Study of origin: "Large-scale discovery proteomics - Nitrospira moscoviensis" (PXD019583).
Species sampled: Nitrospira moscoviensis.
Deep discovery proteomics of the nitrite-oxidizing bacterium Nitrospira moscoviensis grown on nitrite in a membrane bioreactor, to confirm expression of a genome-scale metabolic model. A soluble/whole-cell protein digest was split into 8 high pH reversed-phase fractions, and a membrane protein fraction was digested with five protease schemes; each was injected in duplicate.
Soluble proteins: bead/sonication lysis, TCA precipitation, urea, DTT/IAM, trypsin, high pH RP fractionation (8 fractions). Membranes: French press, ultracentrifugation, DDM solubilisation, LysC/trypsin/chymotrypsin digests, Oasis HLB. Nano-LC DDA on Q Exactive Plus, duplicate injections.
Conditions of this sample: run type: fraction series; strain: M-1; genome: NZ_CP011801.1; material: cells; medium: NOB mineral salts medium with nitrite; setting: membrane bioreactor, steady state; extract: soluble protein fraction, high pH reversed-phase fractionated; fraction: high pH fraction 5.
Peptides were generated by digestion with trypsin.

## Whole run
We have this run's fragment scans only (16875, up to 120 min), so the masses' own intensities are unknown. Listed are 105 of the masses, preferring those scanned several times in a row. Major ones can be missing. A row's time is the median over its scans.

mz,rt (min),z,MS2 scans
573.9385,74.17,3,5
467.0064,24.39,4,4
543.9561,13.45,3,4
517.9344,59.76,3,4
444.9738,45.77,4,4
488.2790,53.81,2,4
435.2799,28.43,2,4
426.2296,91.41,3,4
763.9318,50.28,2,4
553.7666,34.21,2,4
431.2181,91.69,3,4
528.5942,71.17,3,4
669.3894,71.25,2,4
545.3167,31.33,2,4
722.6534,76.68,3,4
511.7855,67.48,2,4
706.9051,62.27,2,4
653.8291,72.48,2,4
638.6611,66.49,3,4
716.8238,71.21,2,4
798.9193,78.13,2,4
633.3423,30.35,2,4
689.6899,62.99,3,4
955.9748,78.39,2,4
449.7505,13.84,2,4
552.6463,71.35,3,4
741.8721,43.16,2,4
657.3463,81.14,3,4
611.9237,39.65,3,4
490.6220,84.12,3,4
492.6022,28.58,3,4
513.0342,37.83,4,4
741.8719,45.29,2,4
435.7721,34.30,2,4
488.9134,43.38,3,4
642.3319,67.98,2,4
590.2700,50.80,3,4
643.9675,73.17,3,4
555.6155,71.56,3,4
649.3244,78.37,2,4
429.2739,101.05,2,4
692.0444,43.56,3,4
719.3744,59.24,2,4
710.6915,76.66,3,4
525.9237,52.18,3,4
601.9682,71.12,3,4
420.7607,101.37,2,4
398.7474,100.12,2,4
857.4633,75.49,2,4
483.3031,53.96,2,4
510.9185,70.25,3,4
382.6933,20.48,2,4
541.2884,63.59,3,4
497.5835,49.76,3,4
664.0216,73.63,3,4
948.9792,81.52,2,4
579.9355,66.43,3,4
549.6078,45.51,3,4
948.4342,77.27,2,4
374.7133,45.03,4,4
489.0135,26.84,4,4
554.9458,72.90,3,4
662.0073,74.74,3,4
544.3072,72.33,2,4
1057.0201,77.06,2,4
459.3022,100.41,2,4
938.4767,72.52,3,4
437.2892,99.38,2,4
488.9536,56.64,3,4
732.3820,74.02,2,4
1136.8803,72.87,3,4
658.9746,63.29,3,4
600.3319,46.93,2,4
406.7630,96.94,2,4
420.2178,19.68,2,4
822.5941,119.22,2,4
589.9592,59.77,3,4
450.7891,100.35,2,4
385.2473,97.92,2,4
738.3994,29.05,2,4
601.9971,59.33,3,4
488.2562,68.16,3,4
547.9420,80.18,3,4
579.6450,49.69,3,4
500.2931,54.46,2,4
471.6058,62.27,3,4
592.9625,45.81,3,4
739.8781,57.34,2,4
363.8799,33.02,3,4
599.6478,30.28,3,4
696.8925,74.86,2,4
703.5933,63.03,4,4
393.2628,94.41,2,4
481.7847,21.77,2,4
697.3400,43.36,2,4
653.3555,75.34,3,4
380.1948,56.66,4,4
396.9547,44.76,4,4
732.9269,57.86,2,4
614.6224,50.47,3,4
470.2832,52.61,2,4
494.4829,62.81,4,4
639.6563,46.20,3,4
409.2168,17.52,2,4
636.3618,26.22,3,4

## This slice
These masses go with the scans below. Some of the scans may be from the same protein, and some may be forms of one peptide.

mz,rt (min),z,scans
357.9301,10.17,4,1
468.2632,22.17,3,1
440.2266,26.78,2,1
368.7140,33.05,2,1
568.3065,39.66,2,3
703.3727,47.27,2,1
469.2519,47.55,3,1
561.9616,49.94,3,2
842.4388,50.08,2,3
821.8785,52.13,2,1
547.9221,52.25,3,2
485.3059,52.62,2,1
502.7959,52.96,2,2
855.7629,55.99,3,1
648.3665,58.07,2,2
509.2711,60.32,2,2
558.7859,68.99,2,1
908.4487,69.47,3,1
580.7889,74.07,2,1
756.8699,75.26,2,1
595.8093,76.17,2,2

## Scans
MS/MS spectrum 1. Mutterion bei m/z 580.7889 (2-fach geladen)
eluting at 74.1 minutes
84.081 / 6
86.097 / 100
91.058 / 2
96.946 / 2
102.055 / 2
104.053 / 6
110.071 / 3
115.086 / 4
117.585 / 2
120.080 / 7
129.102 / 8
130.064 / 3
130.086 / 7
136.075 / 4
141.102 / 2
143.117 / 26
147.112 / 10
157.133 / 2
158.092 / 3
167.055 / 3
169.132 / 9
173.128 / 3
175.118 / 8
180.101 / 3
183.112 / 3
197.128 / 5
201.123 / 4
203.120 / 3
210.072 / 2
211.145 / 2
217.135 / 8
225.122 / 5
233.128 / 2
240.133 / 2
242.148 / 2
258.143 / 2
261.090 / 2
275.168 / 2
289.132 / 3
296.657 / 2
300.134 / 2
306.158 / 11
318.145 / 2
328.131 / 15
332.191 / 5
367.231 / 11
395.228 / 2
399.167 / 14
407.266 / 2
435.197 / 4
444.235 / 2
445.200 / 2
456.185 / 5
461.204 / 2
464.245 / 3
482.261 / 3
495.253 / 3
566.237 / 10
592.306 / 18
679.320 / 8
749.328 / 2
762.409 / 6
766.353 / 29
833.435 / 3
Peak assignments: 86.097 [immonium L/I], 592.306 [y6], 328.131 [b3], 399.167 [b4], 147.112 [y1], 129.102 [y1-H2O], 130.086 [y1-NH3], 84.081 [immonium K-NH3], 762.409 [y8], 456.185 [b5], 332.191 [y4], 201.123 [y2-NH3], 136.075 [immonium Y], 495.253 [y5], 275.168 [y3], 300.134 [a3], 258.143 [y3-NH3], 318.145 [internal PYG], 296.657 [y6++], 242.148 [internal LAG], 211.145 [internal LP]
Hits:
1) C(pyrocam)ALAGLPYGGAK	leaning, 70%

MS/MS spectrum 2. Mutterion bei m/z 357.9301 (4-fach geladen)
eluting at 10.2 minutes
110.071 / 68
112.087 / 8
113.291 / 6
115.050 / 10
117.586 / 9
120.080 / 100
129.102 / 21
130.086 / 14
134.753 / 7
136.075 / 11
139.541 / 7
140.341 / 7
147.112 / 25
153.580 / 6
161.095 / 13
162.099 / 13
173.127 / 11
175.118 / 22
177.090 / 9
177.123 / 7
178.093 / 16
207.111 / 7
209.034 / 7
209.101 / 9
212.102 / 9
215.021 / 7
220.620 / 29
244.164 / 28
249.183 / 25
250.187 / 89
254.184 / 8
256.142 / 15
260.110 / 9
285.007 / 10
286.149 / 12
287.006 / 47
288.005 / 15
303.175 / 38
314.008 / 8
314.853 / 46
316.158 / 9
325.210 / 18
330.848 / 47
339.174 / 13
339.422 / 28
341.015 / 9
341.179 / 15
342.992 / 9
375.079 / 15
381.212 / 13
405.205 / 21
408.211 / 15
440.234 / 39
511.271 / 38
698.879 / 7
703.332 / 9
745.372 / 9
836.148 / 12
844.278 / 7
Peak assignments: 120.080 [immonium F], 110.071 [immonium H], 440.234 [y3], 303.175 [y2], 511.271 [y4], 220.620 [y3++], 175.118 [y1], 405.205 [y10+++], 256.142 [y4++], 286.149 [y2-NH3], 115.050 [b2], 745.372 [y6], 112.087 [immonium R-NH3]
Hits:
1) GGTNRPTSFAHQR	confident, 99%

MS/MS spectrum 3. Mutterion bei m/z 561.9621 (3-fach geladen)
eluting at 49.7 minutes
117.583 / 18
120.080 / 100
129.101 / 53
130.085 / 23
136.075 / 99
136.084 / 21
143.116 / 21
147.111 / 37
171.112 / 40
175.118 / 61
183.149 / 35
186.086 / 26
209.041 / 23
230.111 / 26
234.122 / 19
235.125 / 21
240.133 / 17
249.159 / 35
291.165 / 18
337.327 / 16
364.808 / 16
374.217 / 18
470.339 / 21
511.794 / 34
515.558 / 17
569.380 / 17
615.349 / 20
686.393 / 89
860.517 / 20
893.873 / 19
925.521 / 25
Peak assignments: 686.393 [y6], 175.118 [y1], 230.111 [b2], 615.349 [y5], 374.217 [y3]
Hits:
1) TQQTTNNPIAQLAQR	fairly confident, 90%

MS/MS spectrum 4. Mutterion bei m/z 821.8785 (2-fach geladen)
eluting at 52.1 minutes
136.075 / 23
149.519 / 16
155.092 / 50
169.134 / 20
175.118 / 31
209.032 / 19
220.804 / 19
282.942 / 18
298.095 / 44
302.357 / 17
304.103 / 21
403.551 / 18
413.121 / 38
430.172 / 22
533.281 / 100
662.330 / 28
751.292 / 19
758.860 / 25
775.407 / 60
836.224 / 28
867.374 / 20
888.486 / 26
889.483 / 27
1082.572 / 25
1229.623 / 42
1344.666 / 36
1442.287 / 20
Peak assignments: 533.281 [y4], 775.407 [y6], 298.095 [b2], 1229.623 [y10], 413.121 [b3], 1344.666 [y11], 175.118 [y1], 662.330 [y5], 889.483 [y7 iso1], 888.486 [y7], 1082.572 [y9]
Hits:
1) HC(cam)DFGHIIEPNFR selected as M+1	confident, 99%

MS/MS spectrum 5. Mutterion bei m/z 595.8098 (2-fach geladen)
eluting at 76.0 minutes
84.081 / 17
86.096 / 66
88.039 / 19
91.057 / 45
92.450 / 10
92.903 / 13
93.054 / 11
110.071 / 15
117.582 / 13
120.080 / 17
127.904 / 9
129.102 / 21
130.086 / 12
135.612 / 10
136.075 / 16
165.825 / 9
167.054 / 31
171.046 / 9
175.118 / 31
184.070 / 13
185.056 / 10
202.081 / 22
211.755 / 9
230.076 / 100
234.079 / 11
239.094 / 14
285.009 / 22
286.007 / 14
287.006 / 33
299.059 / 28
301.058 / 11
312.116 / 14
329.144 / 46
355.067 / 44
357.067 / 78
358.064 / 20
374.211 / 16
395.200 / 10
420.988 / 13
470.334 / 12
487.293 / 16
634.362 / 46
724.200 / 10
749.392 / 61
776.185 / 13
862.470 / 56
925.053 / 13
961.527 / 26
Peak assignments: 230.076 [b2], 86.096 [immonium L/I], 749.392 [y6], 862.470 [y7], 329.144 [b3], 634.362 [y5], 175.118 [y1], 202.081 [a2], 88.039 [immonium D], 120.080 [immonium F], 374.211 [y3], 487.293 [y4], 312.116 [b3-NH3]
Hits:
1) NDVLDFIAQR	confident, 99%

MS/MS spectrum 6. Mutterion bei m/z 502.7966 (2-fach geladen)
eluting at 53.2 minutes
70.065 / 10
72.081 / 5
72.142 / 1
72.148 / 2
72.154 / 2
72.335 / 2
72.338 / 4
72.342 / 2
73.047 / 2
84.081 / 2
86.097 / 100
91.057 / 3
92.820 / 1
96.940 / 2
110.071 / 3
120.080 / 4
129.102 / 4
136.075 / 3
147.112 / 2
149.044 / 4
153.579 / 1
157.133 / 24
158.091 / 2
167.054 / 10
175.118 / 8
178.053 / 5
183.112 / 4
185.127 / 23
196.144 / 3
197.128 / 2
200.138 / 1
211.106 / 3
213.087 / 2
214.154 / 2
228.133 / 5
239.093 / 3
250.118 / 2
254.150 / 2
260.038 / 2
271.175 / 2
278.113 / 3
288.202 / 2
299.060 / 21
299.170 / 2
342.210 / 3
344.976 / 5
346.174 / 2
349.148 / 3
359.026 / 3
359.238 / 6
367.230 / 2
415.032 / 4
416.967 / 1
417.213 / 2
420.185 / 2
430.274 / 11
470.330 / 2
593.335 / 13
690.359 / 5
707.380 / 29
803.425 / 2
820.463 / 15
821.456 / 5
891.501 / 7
Peak assignments: 86.097 [immonium L/I], 707.380 [y6], 157.133 [a2], 185.127 [b2], 820.463 [y7], 593.335 [y5], 430.274 [y4], 175.118 [y1], 891.501 [y8], 359.238 [y3], 690.359 [y6-NH3], 228.133 [internal IN], 136.075 [immonium Y], 342.210 [y3-NH3], 349.148 [internal NYA], 278.113 [internal NY], 271.175 [y2-NH3], 420.185 [internal NYAA], 299.170 [internal AIN], 288.202 [y2], 250.118 [internal NY-CO], 158.091 [y1-NH3], 200.138 [internal IN-CO]
Hits:
1) LAINYAALR	confident, 99%

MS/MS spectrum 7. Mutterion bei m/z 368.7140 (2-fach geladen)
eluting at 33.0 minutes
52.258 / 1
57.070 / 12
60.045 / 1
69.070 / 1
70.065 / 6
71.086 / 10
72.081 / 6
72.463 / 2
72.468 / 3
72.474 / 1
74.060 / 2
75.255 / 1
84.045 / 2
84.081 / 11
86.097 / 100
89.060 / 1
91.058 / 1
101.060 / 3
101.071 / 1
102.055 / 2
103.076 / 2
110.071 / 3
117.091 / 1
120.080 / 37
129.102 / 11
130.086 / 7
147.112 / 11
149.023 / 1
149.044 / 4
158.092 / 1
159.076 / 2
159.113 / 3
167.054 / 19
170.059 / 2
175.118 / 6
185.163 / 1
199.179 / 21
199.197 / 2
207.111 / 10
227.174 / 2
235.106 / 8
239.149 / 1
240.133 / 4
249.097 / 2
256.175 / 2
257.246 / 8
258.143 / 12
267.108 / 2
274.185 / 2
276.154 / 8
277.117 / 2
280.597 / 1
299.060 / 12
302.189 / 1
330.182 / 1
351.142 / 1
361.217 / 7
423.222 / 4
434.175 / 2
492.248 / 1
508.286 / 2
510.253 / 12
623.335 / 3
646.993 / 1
Peak assignments: none made
Hits: unknown

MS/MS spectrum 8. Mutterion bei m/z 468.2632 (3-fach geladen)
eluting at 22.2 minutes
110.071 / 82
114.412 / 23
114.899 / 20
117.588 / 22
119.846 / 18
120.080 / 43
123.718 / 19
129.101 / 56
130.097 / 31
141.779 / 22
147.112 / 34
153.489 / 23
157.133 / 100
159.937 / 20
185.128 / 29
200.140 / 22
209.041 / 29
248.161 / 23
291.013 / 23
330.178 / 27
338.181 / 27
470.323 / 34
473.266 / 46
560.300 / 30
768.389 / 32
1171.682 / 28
Peak assignments: 157.133 [a2], 110.071 [immonium H], 129.101 [y1-H2O], 473.266 [y4], 147.112 [y1], 768.389 [y7], 560.300 [y5], 185.128 [b2], 338.181 [internal LSH], 248.161 [y2]
Hits:
1) LALSHLHASPQTK	confident, 99%

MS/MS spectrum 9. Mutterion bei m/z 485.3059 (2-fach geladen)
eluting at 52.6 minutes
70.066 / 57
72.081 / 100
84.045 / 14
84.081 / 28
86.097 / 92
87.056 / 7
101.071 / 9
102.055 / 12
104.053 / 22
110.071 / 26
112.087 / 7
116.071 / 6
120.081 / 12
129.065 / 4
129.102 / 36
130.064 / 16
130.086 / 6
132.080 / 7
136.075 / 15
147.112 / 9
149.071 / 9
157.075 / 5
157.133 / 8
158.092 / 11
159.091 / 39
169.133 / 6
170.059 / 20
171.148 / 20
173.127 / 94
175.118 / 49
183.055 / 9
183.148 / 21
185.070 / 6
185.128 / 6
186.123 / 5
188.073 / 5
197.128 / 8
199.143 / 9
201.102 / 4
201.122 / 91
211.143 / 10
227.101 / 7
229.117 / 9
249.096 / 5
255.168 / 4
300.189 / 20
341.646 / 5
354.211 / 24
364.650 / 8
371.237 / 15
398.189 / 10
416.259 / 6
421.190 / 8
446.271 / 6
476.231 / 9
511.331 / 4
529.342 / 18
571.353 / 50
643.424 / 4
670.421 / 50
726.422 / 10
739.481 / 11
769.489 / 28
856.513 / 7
Peak assignments: 72.081 [immonium V], 173.127 [a2], 86.097 [immonium L/I], 201.122 [b2], 70.066 [immonium P], 670.421 [y6], 571.353 [y5], 175.118 [y1], 769.489 [y7], 354.211 [y3-NH3], 183.148 [internal IP-CO], 171.148 [internal VV-CO], 300.189 [b3], 371.237 [y3], 158.092 [y1-NH3], 211.143 [internal IP], 199.143 [internal VV], 197.128 [internal PV], 112.087 [immonium R-NH3], 169.133 [internal PV-CO]
Hits:
1) SLVVSIPVR	confident, 99%

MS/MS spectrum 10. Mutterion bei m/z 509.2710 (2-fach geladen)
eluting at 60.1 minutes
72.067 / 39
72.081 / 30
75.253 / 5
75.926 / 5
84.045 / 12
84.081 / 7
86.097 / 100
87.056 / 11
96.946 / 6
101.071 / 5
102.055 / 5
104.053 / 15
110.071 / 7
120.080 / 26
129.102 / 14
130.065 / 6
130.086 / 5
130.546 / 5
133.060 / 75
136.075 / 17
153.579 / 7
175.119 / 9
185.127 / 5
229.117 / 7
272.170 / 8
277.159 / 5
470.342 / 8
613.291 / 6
Peak assignments: none made
Hits: none found

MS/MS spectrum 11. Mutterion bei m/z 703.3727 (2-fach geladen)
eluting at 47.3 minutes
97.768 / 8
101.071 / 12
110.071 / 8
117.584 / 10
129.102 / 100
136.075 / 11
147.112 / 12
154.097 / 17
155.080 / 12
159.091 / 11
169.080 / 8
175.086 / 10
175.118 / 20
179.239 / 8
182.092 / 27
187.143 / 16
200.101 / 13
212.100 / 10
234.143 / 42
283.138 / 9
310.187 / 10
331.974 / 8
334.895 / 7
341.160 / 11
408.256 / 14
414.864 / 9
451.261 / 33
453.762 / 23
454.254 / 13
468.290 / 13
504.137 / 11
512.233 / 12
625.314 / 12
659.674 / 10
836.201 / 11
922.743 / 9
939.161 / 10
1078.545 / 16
Peak assignments: 129.102 [y1-H2O], 234.143 [y2], 182.092 [b2-H2O], 1078.545 [y9], 200.101 [b2], 512.233 [y4], 147.112 [y1], 625.314 [y5], 101.071 [a1], 341.160 [internal PGW], 136.075 [immonium Y], 159.091 [immonium W], 310.187 [b3-H2O]
Hits:
1) QAKPGWLLYDSK	confident, 99%

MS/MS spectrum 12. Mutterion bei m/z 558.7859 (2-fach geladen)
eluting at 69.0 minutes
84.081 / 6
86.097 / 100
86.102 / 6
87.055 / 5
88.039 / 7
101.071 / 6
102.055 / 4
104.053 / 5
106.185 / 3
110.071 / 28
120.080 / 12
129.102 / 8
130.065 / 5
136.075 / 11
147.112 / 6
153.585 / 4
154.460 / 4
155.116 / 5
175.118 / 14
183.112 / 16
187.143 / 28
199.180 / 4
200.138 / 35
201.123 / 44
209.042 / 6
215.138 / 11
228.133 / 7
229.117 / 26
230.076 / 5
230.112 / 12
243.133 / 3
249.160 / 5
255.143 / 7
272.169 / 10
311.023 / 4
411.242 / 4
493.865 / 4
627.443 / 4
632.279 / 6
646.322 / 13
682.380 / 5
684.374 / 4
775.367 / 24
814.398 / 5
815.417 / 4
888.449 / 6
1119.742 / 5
Peak assignments: 86.097 [immonium L/I], 201.123 [a2], 229.117 [b2], 775.367 [y6], 175.118 [y1], 646.322 [y5], 215.138 [internal IE-CO], 272.169 [y2], 88.039 [a1], 255.143 [y2-NH3], 888.449 [y7], 102.055 [immonium E], 243.133 [internal IE]
Hits:
1) DLIESWTPR	confident, 99%

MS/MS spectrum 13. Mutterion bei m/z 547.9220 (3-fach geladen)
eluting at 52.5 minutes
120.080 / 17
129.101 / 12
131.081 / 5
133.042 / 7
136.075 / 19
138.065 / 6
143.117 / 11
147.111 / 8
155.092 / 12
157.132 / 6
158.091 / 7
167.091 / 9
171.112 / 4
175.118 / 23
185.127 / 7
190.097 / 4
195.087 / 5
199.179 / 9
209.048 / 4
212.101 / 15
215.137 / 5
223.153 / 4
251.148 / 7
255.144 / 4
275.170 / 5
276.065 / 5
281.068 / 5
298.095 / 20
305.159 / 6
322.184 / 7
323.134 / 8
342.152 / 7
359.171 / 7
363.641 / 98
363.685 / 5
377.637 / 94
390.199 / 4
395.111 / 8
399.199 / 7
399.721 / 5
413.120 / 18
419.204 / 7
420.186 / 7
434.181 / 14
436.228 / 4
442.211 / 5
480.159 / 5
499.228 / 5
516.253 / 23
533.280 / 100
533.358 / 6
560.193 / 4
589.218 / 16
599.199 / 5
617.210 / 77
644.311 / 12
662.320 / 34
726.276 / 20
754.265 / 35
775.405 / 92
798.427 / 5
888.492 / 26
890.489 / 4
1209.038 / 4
Peak assignments: 533.280 [y4], 377.637 [b6++], 775.405 [y6], 617.210 [b5], 754.265 [b6], 662.320 [y5], 888.492 [y7], 175.118 [y1], 516.253 [y4-NH3], 726.276 [a6], 298.095 [b2], 413.120 [b3], 120.080 [immonium F], 589.218 [a5], 212.101 [internal PN], 434.181 [b7++], 644.311 [y5-H2O], 167.091 [internal GH-CO], 395.111 [b3-H2O], 251.148 [internal HI], 359.171 [internal PNF], 419.204 [y3-NH3], 158.091 [y1-NH3], 133.042 [immonium C(cam)], 322.184 [y2], 342.152 [internal FGH], 305.159 [y2-NH3], 599.199 [b5-H2O], 195.087 [internal GH], 276.065 [internal C(cam)D], 436.228 [y3], 560.193 [b4], 223.153 [internal HI-CO]
Hits:
1) HC(cam)DFGHIIEPNFR	confident, 99%

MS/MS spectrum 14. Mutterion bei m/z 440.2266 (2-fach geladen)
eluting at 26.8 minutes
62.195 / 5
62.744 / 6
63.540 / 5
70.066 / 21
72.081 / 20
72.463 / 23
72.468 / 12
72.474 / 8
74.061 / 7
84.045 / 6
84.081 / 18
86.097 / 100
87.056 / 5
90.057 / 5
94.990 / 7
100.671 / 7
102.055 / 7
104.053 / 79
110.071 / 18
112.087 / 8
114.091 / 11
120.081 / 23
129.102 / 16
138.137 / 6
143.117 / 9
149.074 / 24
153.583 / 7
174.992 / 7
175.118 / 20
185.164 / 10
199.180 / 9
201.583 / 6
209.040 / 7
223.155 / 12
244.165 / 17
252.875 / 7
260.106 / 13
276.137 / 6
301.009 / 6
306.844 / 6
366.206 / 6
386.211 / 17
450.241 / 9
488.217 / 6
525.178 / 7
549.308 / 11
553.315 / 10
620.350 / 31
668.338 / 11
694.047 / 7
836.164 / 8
Peak assignments: 104.053 [immonium M], 620.350 [y5], 120.081 [immonium F], 72.081 [immonium V], 175.118 [y1], 260.106 [b2], 549.308 [y4], 450.241 [y3], 112.087 [immonium R-NH3], 84.045 [immonium Q-NH3]
Hits:
1) MQAVFQR	fairly confident, 95%

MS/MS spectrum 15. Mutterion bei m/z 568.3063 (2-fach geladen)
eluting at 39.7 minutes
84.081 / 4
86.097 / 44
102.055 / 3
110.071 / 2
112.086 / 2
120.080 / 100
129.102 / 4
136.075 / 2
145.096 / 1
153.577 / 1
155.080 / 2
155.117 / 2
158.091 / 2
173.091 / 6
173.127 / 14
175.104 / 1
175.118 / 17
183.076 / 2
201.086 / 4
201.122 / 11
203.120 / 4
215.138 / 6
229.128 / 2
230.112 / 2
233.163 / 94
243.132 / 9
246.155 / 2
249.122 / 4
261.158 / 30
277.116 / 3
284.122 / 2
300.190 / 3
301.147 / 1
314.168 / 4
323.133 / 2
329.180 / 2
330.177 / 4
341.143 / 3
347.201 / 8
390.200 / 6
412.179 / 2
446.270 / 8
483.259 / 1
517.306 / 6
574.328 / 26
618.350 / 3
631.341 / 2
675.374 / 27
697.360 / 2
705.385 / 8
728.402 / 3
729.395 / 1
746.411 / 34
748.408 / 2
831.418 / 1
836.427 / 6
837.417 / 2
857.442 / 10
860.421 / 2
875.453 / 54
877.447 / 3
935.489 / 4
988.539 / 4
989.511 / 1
Peak assignments: 120.080 [immonium F], 233.163 [a2], 875.453 [y9], 86.097 [immonium L/I], 746.411 [y8], 261.158 [b2], 675.374 [y7], 574.328 [y6], 175.118 [y1], 857.442 [y9-H2O], 243.132 [internal LE], 446.270 [y4], 347.201 [y3], 390.200 [b3], 215.138 [internal LE-CO], 517.306 [y5], 173.091 [internal AT], 330.177 [y3-NH3], 201.086 [internal EA], 988.539 [y10], 314.168 [internal LEA], 728.402 [y8-H2O], 102.055 [immonium E], 246.155 [y2], 158.091 [y1-NH3], 329.180 [internal TGAV], 230.112 [internal ATG], 112.086 [immonium R-NH3], 183.076 [internal EA-H2O], 229.128 [y2-NH3], 155.080 [internal AT-H2O], 145.096 [internal AT-CO], 301.147 [internal ATGA]
Hits:
1) FLEATGAVTAR	confident, 99%
Likely co-fragmented peptide: SIVMSGATTIR/2 at m/z 568.31, with 201.122 [b2], 300.190 [b3], 618.350 [y6], 705.385 [y7], 836.427 [y8], 935.489 [y9]

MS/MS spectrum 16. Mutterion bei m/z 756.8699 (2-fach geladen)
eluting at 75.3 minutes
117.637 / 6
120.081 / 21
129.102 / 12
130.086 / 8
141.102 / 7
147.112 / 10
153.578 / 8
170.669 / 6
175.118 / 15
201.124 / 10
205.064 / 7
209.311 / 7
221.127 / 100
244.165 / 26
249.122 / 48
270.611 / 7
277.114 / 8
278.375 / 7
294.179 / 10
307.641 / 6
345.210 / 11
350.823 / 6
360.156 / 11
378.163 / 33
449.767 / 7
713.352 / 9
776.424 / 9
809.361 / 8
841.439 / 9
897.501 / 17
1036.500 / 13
Peak assignments: 221.127 [a2], 249.122 [b2], 378.163 [b3], 244.165 [y2], 120.081 [immonium F], 1036.500 [y9], 129.102 [y1-H2O], 345.210 [y3], 360.156 [b3-H2O], 147.112 [y1], 776.424 [y7], 277.114 [internal FE], 130.086 [y1-NH3]
Hits:
1) TFEVMEVGQFTPK	confident, 99%

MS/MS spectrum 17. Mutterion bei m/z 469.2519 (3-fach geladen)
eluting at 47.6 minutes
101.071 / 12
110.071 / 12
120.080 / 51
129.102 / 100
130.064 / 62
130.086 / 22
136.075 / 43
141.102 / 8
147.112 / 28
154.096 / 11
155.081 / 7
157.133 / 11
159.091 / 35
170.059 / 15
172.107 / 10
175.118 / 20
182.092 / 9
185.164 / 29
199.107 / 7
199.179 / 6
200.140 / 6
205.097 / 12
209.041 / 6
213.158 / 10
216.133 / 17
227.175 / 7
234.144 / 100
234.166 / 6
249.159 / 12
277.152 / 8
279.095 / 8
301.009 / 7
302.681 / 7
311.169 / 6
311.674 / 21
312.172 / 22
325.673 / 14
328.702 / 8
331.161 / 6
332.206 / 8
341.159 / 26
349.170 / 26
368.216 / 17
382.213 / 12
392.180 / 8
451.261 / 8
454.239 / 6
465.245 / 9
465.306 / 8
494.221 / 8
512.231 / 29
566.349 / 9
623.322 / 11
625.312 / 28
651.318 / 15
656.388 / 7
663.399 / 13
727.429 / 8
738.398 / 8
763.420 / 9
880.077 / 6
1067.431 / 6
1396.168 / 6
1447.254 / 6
Same neutral mass as scan 11, in a different charge state and at about the same time. Shared peaks include that scan's y1, y2, y4 and y5.
Peak assignments: 129.102 [y1-H2O], 234.144 [y2], 136.075 [immonium Y], 159.091 [immonium W], 512.231 [y4], 625.312 [y5], 147.112 [y1], 341.159 [internal PGW], 349.170 [y3], 130.086 [y1-NH3], 216.133 [y2-H2O], 651.318 [b6-NH3], 325.673 [b6-H2O++], 382.213 [b7-H2O++], 249.159 [internal LY-CO], 101.071 [a1], 172.107 [a2], 182.092 [b2-H2O], 763.420 [b7-H2O], 465.245 [b5-NH3], 279.095 [internal YD], 277.152 [internal LY], 392.180 [internal LYD], 494.221 [y4-H2O], 738.398 [y6], 227.175 [internal LL], 155.081 [internal PG], 331.161 [y3-H2O], 199.179 [internal LL-CO], 200.140 [internal AK], 311.169 [b3-NH3], 454.239 [internal PGWL]
Hits:
1) QAKPGWLLYDSK	confident, 99%

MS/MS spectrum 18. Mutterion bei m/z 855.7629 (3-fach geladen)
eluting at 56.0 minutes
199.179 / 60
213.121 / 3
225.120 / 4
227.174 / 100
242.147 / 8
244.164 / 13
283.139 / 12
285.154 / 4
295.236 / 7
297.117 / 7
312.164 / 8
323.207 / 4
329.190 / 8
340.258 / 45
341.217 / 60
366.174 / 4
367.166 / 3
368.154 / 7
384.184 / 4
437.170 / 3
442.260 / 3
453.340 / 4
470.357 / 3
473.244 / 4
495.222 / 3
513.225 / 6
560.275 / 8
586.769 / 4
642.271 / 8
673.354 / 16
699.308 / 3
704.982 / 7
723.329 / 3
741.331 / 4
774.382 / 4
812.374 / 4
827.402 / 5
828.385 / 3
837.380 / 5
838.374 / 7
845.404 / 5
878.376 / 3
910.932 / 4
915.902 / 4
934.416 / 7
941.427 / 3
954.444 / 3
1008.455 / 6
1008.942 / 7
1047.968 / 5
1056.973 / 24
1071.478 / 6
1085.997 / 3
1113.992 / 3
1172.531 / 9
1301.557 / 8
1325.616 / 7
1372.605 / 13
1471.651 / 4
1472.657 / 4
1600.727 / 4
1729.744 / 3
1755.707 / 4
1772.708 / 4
Peak assignments: 227.174 [b2], 199.179 [a2], 341.217 [y3], 340.258 [b3], 1056.973 [y20++], 673.354 [y7], 1372.605 [y13], 244.164 [y2], 283.139 [internal PGQ], 1172.531 [y11], 642.271 [internal PGQTEE], 1301.557 [y12], 934.416 [y9], 368.154 [internal ETH], 513.225 [internal PGQTE], 1071.478 [y10], 1008.455 [y19++], 1047.968 [y20-H2O++], 384.184 [internal PGQT], 915.902 [y17++], 1472.657 [y14 iso1], 285.154 [y6-NH3++], 586.769 [y11++], 774.382 [y8], 323.207 [y3-H2O], 453.340 [b4], 1471.651 [y14], 1600.727 [y15], 1729.744 [y16], 213.121 [y4-NH3++], 442.260 [y4]
Hits:
1) LIILPGQTEEVAETHC(cam)TSGSTPPK	confident, 99%

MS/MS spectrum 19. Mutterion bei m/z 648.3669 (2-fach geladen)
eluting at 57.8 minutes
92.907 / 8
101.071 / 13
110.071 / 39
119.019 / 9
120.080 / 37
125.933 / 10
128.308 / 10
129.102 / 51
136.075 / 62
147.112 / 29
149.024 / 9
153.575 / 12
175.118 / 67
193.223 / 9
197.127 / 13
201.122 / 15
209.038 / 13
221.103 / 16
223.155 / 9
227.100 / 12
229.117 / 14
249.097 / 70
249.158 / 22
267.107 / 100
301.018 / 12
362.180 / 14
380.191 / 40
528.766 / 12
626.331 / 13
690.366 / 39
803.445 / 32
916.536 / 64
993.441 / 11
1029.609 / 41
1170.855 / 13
Peak assignments: 267.107 [b2], 249.097 [b2-H2O], 175.118 [y1], 916.536 [y8], 380.191 [b3], 690.366 [y6], 110.071 [immonium H], 201.122 [internal LS], 229.117 [internal LD], 362.180 [b3-H2O]
Hits:
1) EHILLSTVLDR	fairly confident, 90%

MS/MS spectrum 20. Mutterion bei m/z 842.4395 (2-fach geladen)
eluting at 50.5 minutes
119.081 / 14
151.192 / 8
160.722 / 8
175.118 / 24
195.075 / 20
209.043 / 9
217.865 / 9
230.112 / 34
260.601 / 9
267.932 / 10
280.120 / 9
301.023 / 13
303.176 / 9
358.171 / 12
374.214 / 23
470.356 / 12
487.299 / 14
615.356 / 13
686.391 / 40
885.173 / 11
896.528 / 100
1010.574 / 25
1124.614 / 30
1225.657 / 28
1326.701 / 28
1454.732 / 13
The same neutral mass as scan 3, at another charge. The peaks in common include that scan's b2, y1, y3, y5 and y6.
Peak assignments: 896.528 [y8], 686.391 [y6], 230.112 [b2], 1124.614 [y10], 1225.657 [y11], 1326.701 [y12], 1010.574 [y9], 175.118 [y1], 374.214 [y3], 487.299 [y4], 615.356 [y5], 358.171 [b3], 303.176 [y2]
Hits:
1) TQQTTNNPIAQLAQR	confident, 99%

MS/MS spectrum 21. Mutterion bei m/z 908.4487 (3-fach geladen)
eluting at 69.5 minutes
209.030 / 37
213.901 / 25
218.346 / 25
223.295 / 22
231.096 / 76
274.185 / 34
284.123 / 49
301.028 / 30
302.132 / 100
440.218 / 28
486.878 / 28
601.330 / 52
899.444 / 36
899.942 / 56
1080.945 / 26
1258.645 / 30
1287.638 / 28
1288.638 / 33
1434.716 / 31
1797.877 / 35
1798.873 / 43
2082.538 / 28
Peak assignments: 302.132 [b3], 231.096 [b2], 899.942 [y15++ iso1], 601.330 [y5], 284.123 [b3-H2O], 1798.873 [y15 iso1], 899.444 [y15++], 1797.877 [y15], 274.185 [y2], 1434.716 [y12]
Hits:
1) TEAAPADGVLPEHFYATTHLPTEVR selected as M+1	fairly confident, 90%

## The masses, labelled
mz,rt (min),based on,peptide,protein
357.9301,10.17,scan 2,GGTNRPTSFAHQR,Uncharacterized protein (A0A0K2GKQ2)
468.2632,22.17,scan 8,LALSHLHASPQTK,Uncharacterized protein (A0A0K2GAR3)
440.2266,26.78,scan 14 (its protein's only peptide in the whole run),MQAVFQR,nrdZ (rests on one peptide)
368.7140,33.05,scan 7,unknown,-
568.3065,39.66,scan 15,FLEATGAVTAR,lepA
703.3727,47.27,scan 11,QAKPGWLLYDSK,ATP-binding protein (A0A0K2G8N2)
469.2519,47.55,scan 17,QAKPGWLLYDSK,ATP-binding protein (A0A0K2G8N2)
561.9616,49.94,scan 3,TQQTTNNPIAQLAQR,Uncharacterized protein (A0A0K2GB31)
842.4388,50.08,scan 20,TQQTTNNPIAQLAQR,Uncharacterized protein (A0A0K2GB31)
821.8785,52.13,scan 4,HC(cam)DFGHIIEPNFR selected as M+1,Uncharacterized protein (A0A0K2GB31)
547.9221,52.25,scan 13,HC(cam)DFGHIIEPNFR,Uncharacterized protein (A0A0K2GB31)
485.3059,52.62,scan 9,SLVVSIPVR,gdhA
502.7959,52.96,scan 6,LAINYAALR,Uncharacterized protein (A0A0K2GAR3)
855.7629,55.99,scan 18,LIILPGQTEEVAETHC(cam)TSGSTPPK,Uncharacterized protein (A0A0K2GKQ2)
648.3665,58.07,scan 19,EHILLSTVLDR,ATP-binding protein (A0A0K2G8N2)
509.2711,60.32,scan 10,unknown,-
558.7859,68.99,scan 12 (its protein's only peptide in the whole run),DLIESWTPR,Uncharacterized protein (A0A0K2GES0) (rests on one peptide)
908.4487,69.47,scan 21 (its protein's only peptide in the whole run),TEAAPADGVLPEHFYATTHLPTEVR selected as M+1,ornithine cyclodeaminase (A0A0K2G8K6) (rests on one peptide)
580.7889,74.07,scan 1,C(pyrocam)ALAGLPYGGAK (uncertain),"gdhA, if the peptide is right"
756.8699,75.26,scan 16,TFEVMEVGQFTPK,lepA
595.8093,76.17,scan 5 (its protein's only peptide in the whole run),NDVLDFIAQR,Dihydrolipoamide acetyltransferase component of pyruvate dehydrogenase complex (A0A0K2G6E4) (rests on one peptide)

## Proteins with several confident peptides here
- Scans 2 and 18: 2 peptides of Uncharacterized protein (NITMOv2_4834, A0A0K2GKQ2). These scans cover residues 322-334 and 605-628 of its 725 residues.
- Scans 3, 4, 13 and 20: 2 peptides of Uncharacterized protein (NITMOv2_1370, A0A0K2GB31). These scans cover residues 52-66 and 136-148 of its 232 residues.
- Scans 6 and 8: 2 peptides of Uncharacterized protein (NITMOv2_1264, A0A0K2GAR3). These scans cover residues 164-176 and 212-220 of its 273 residues.
- Scans 11, 17 and 19: 2 peptides of ATP-binding protein (NITMOv2_0506, A0A0K2G8N2). These scans cover residues 38-49 and 216-226 of its 832 residues.
- Scans 15 and 16: 2 peptides of Elongation factor 4 (lepA, A0A0K2GGF0). These scans cover residues 25-35 and 232-244 of its 599 residues.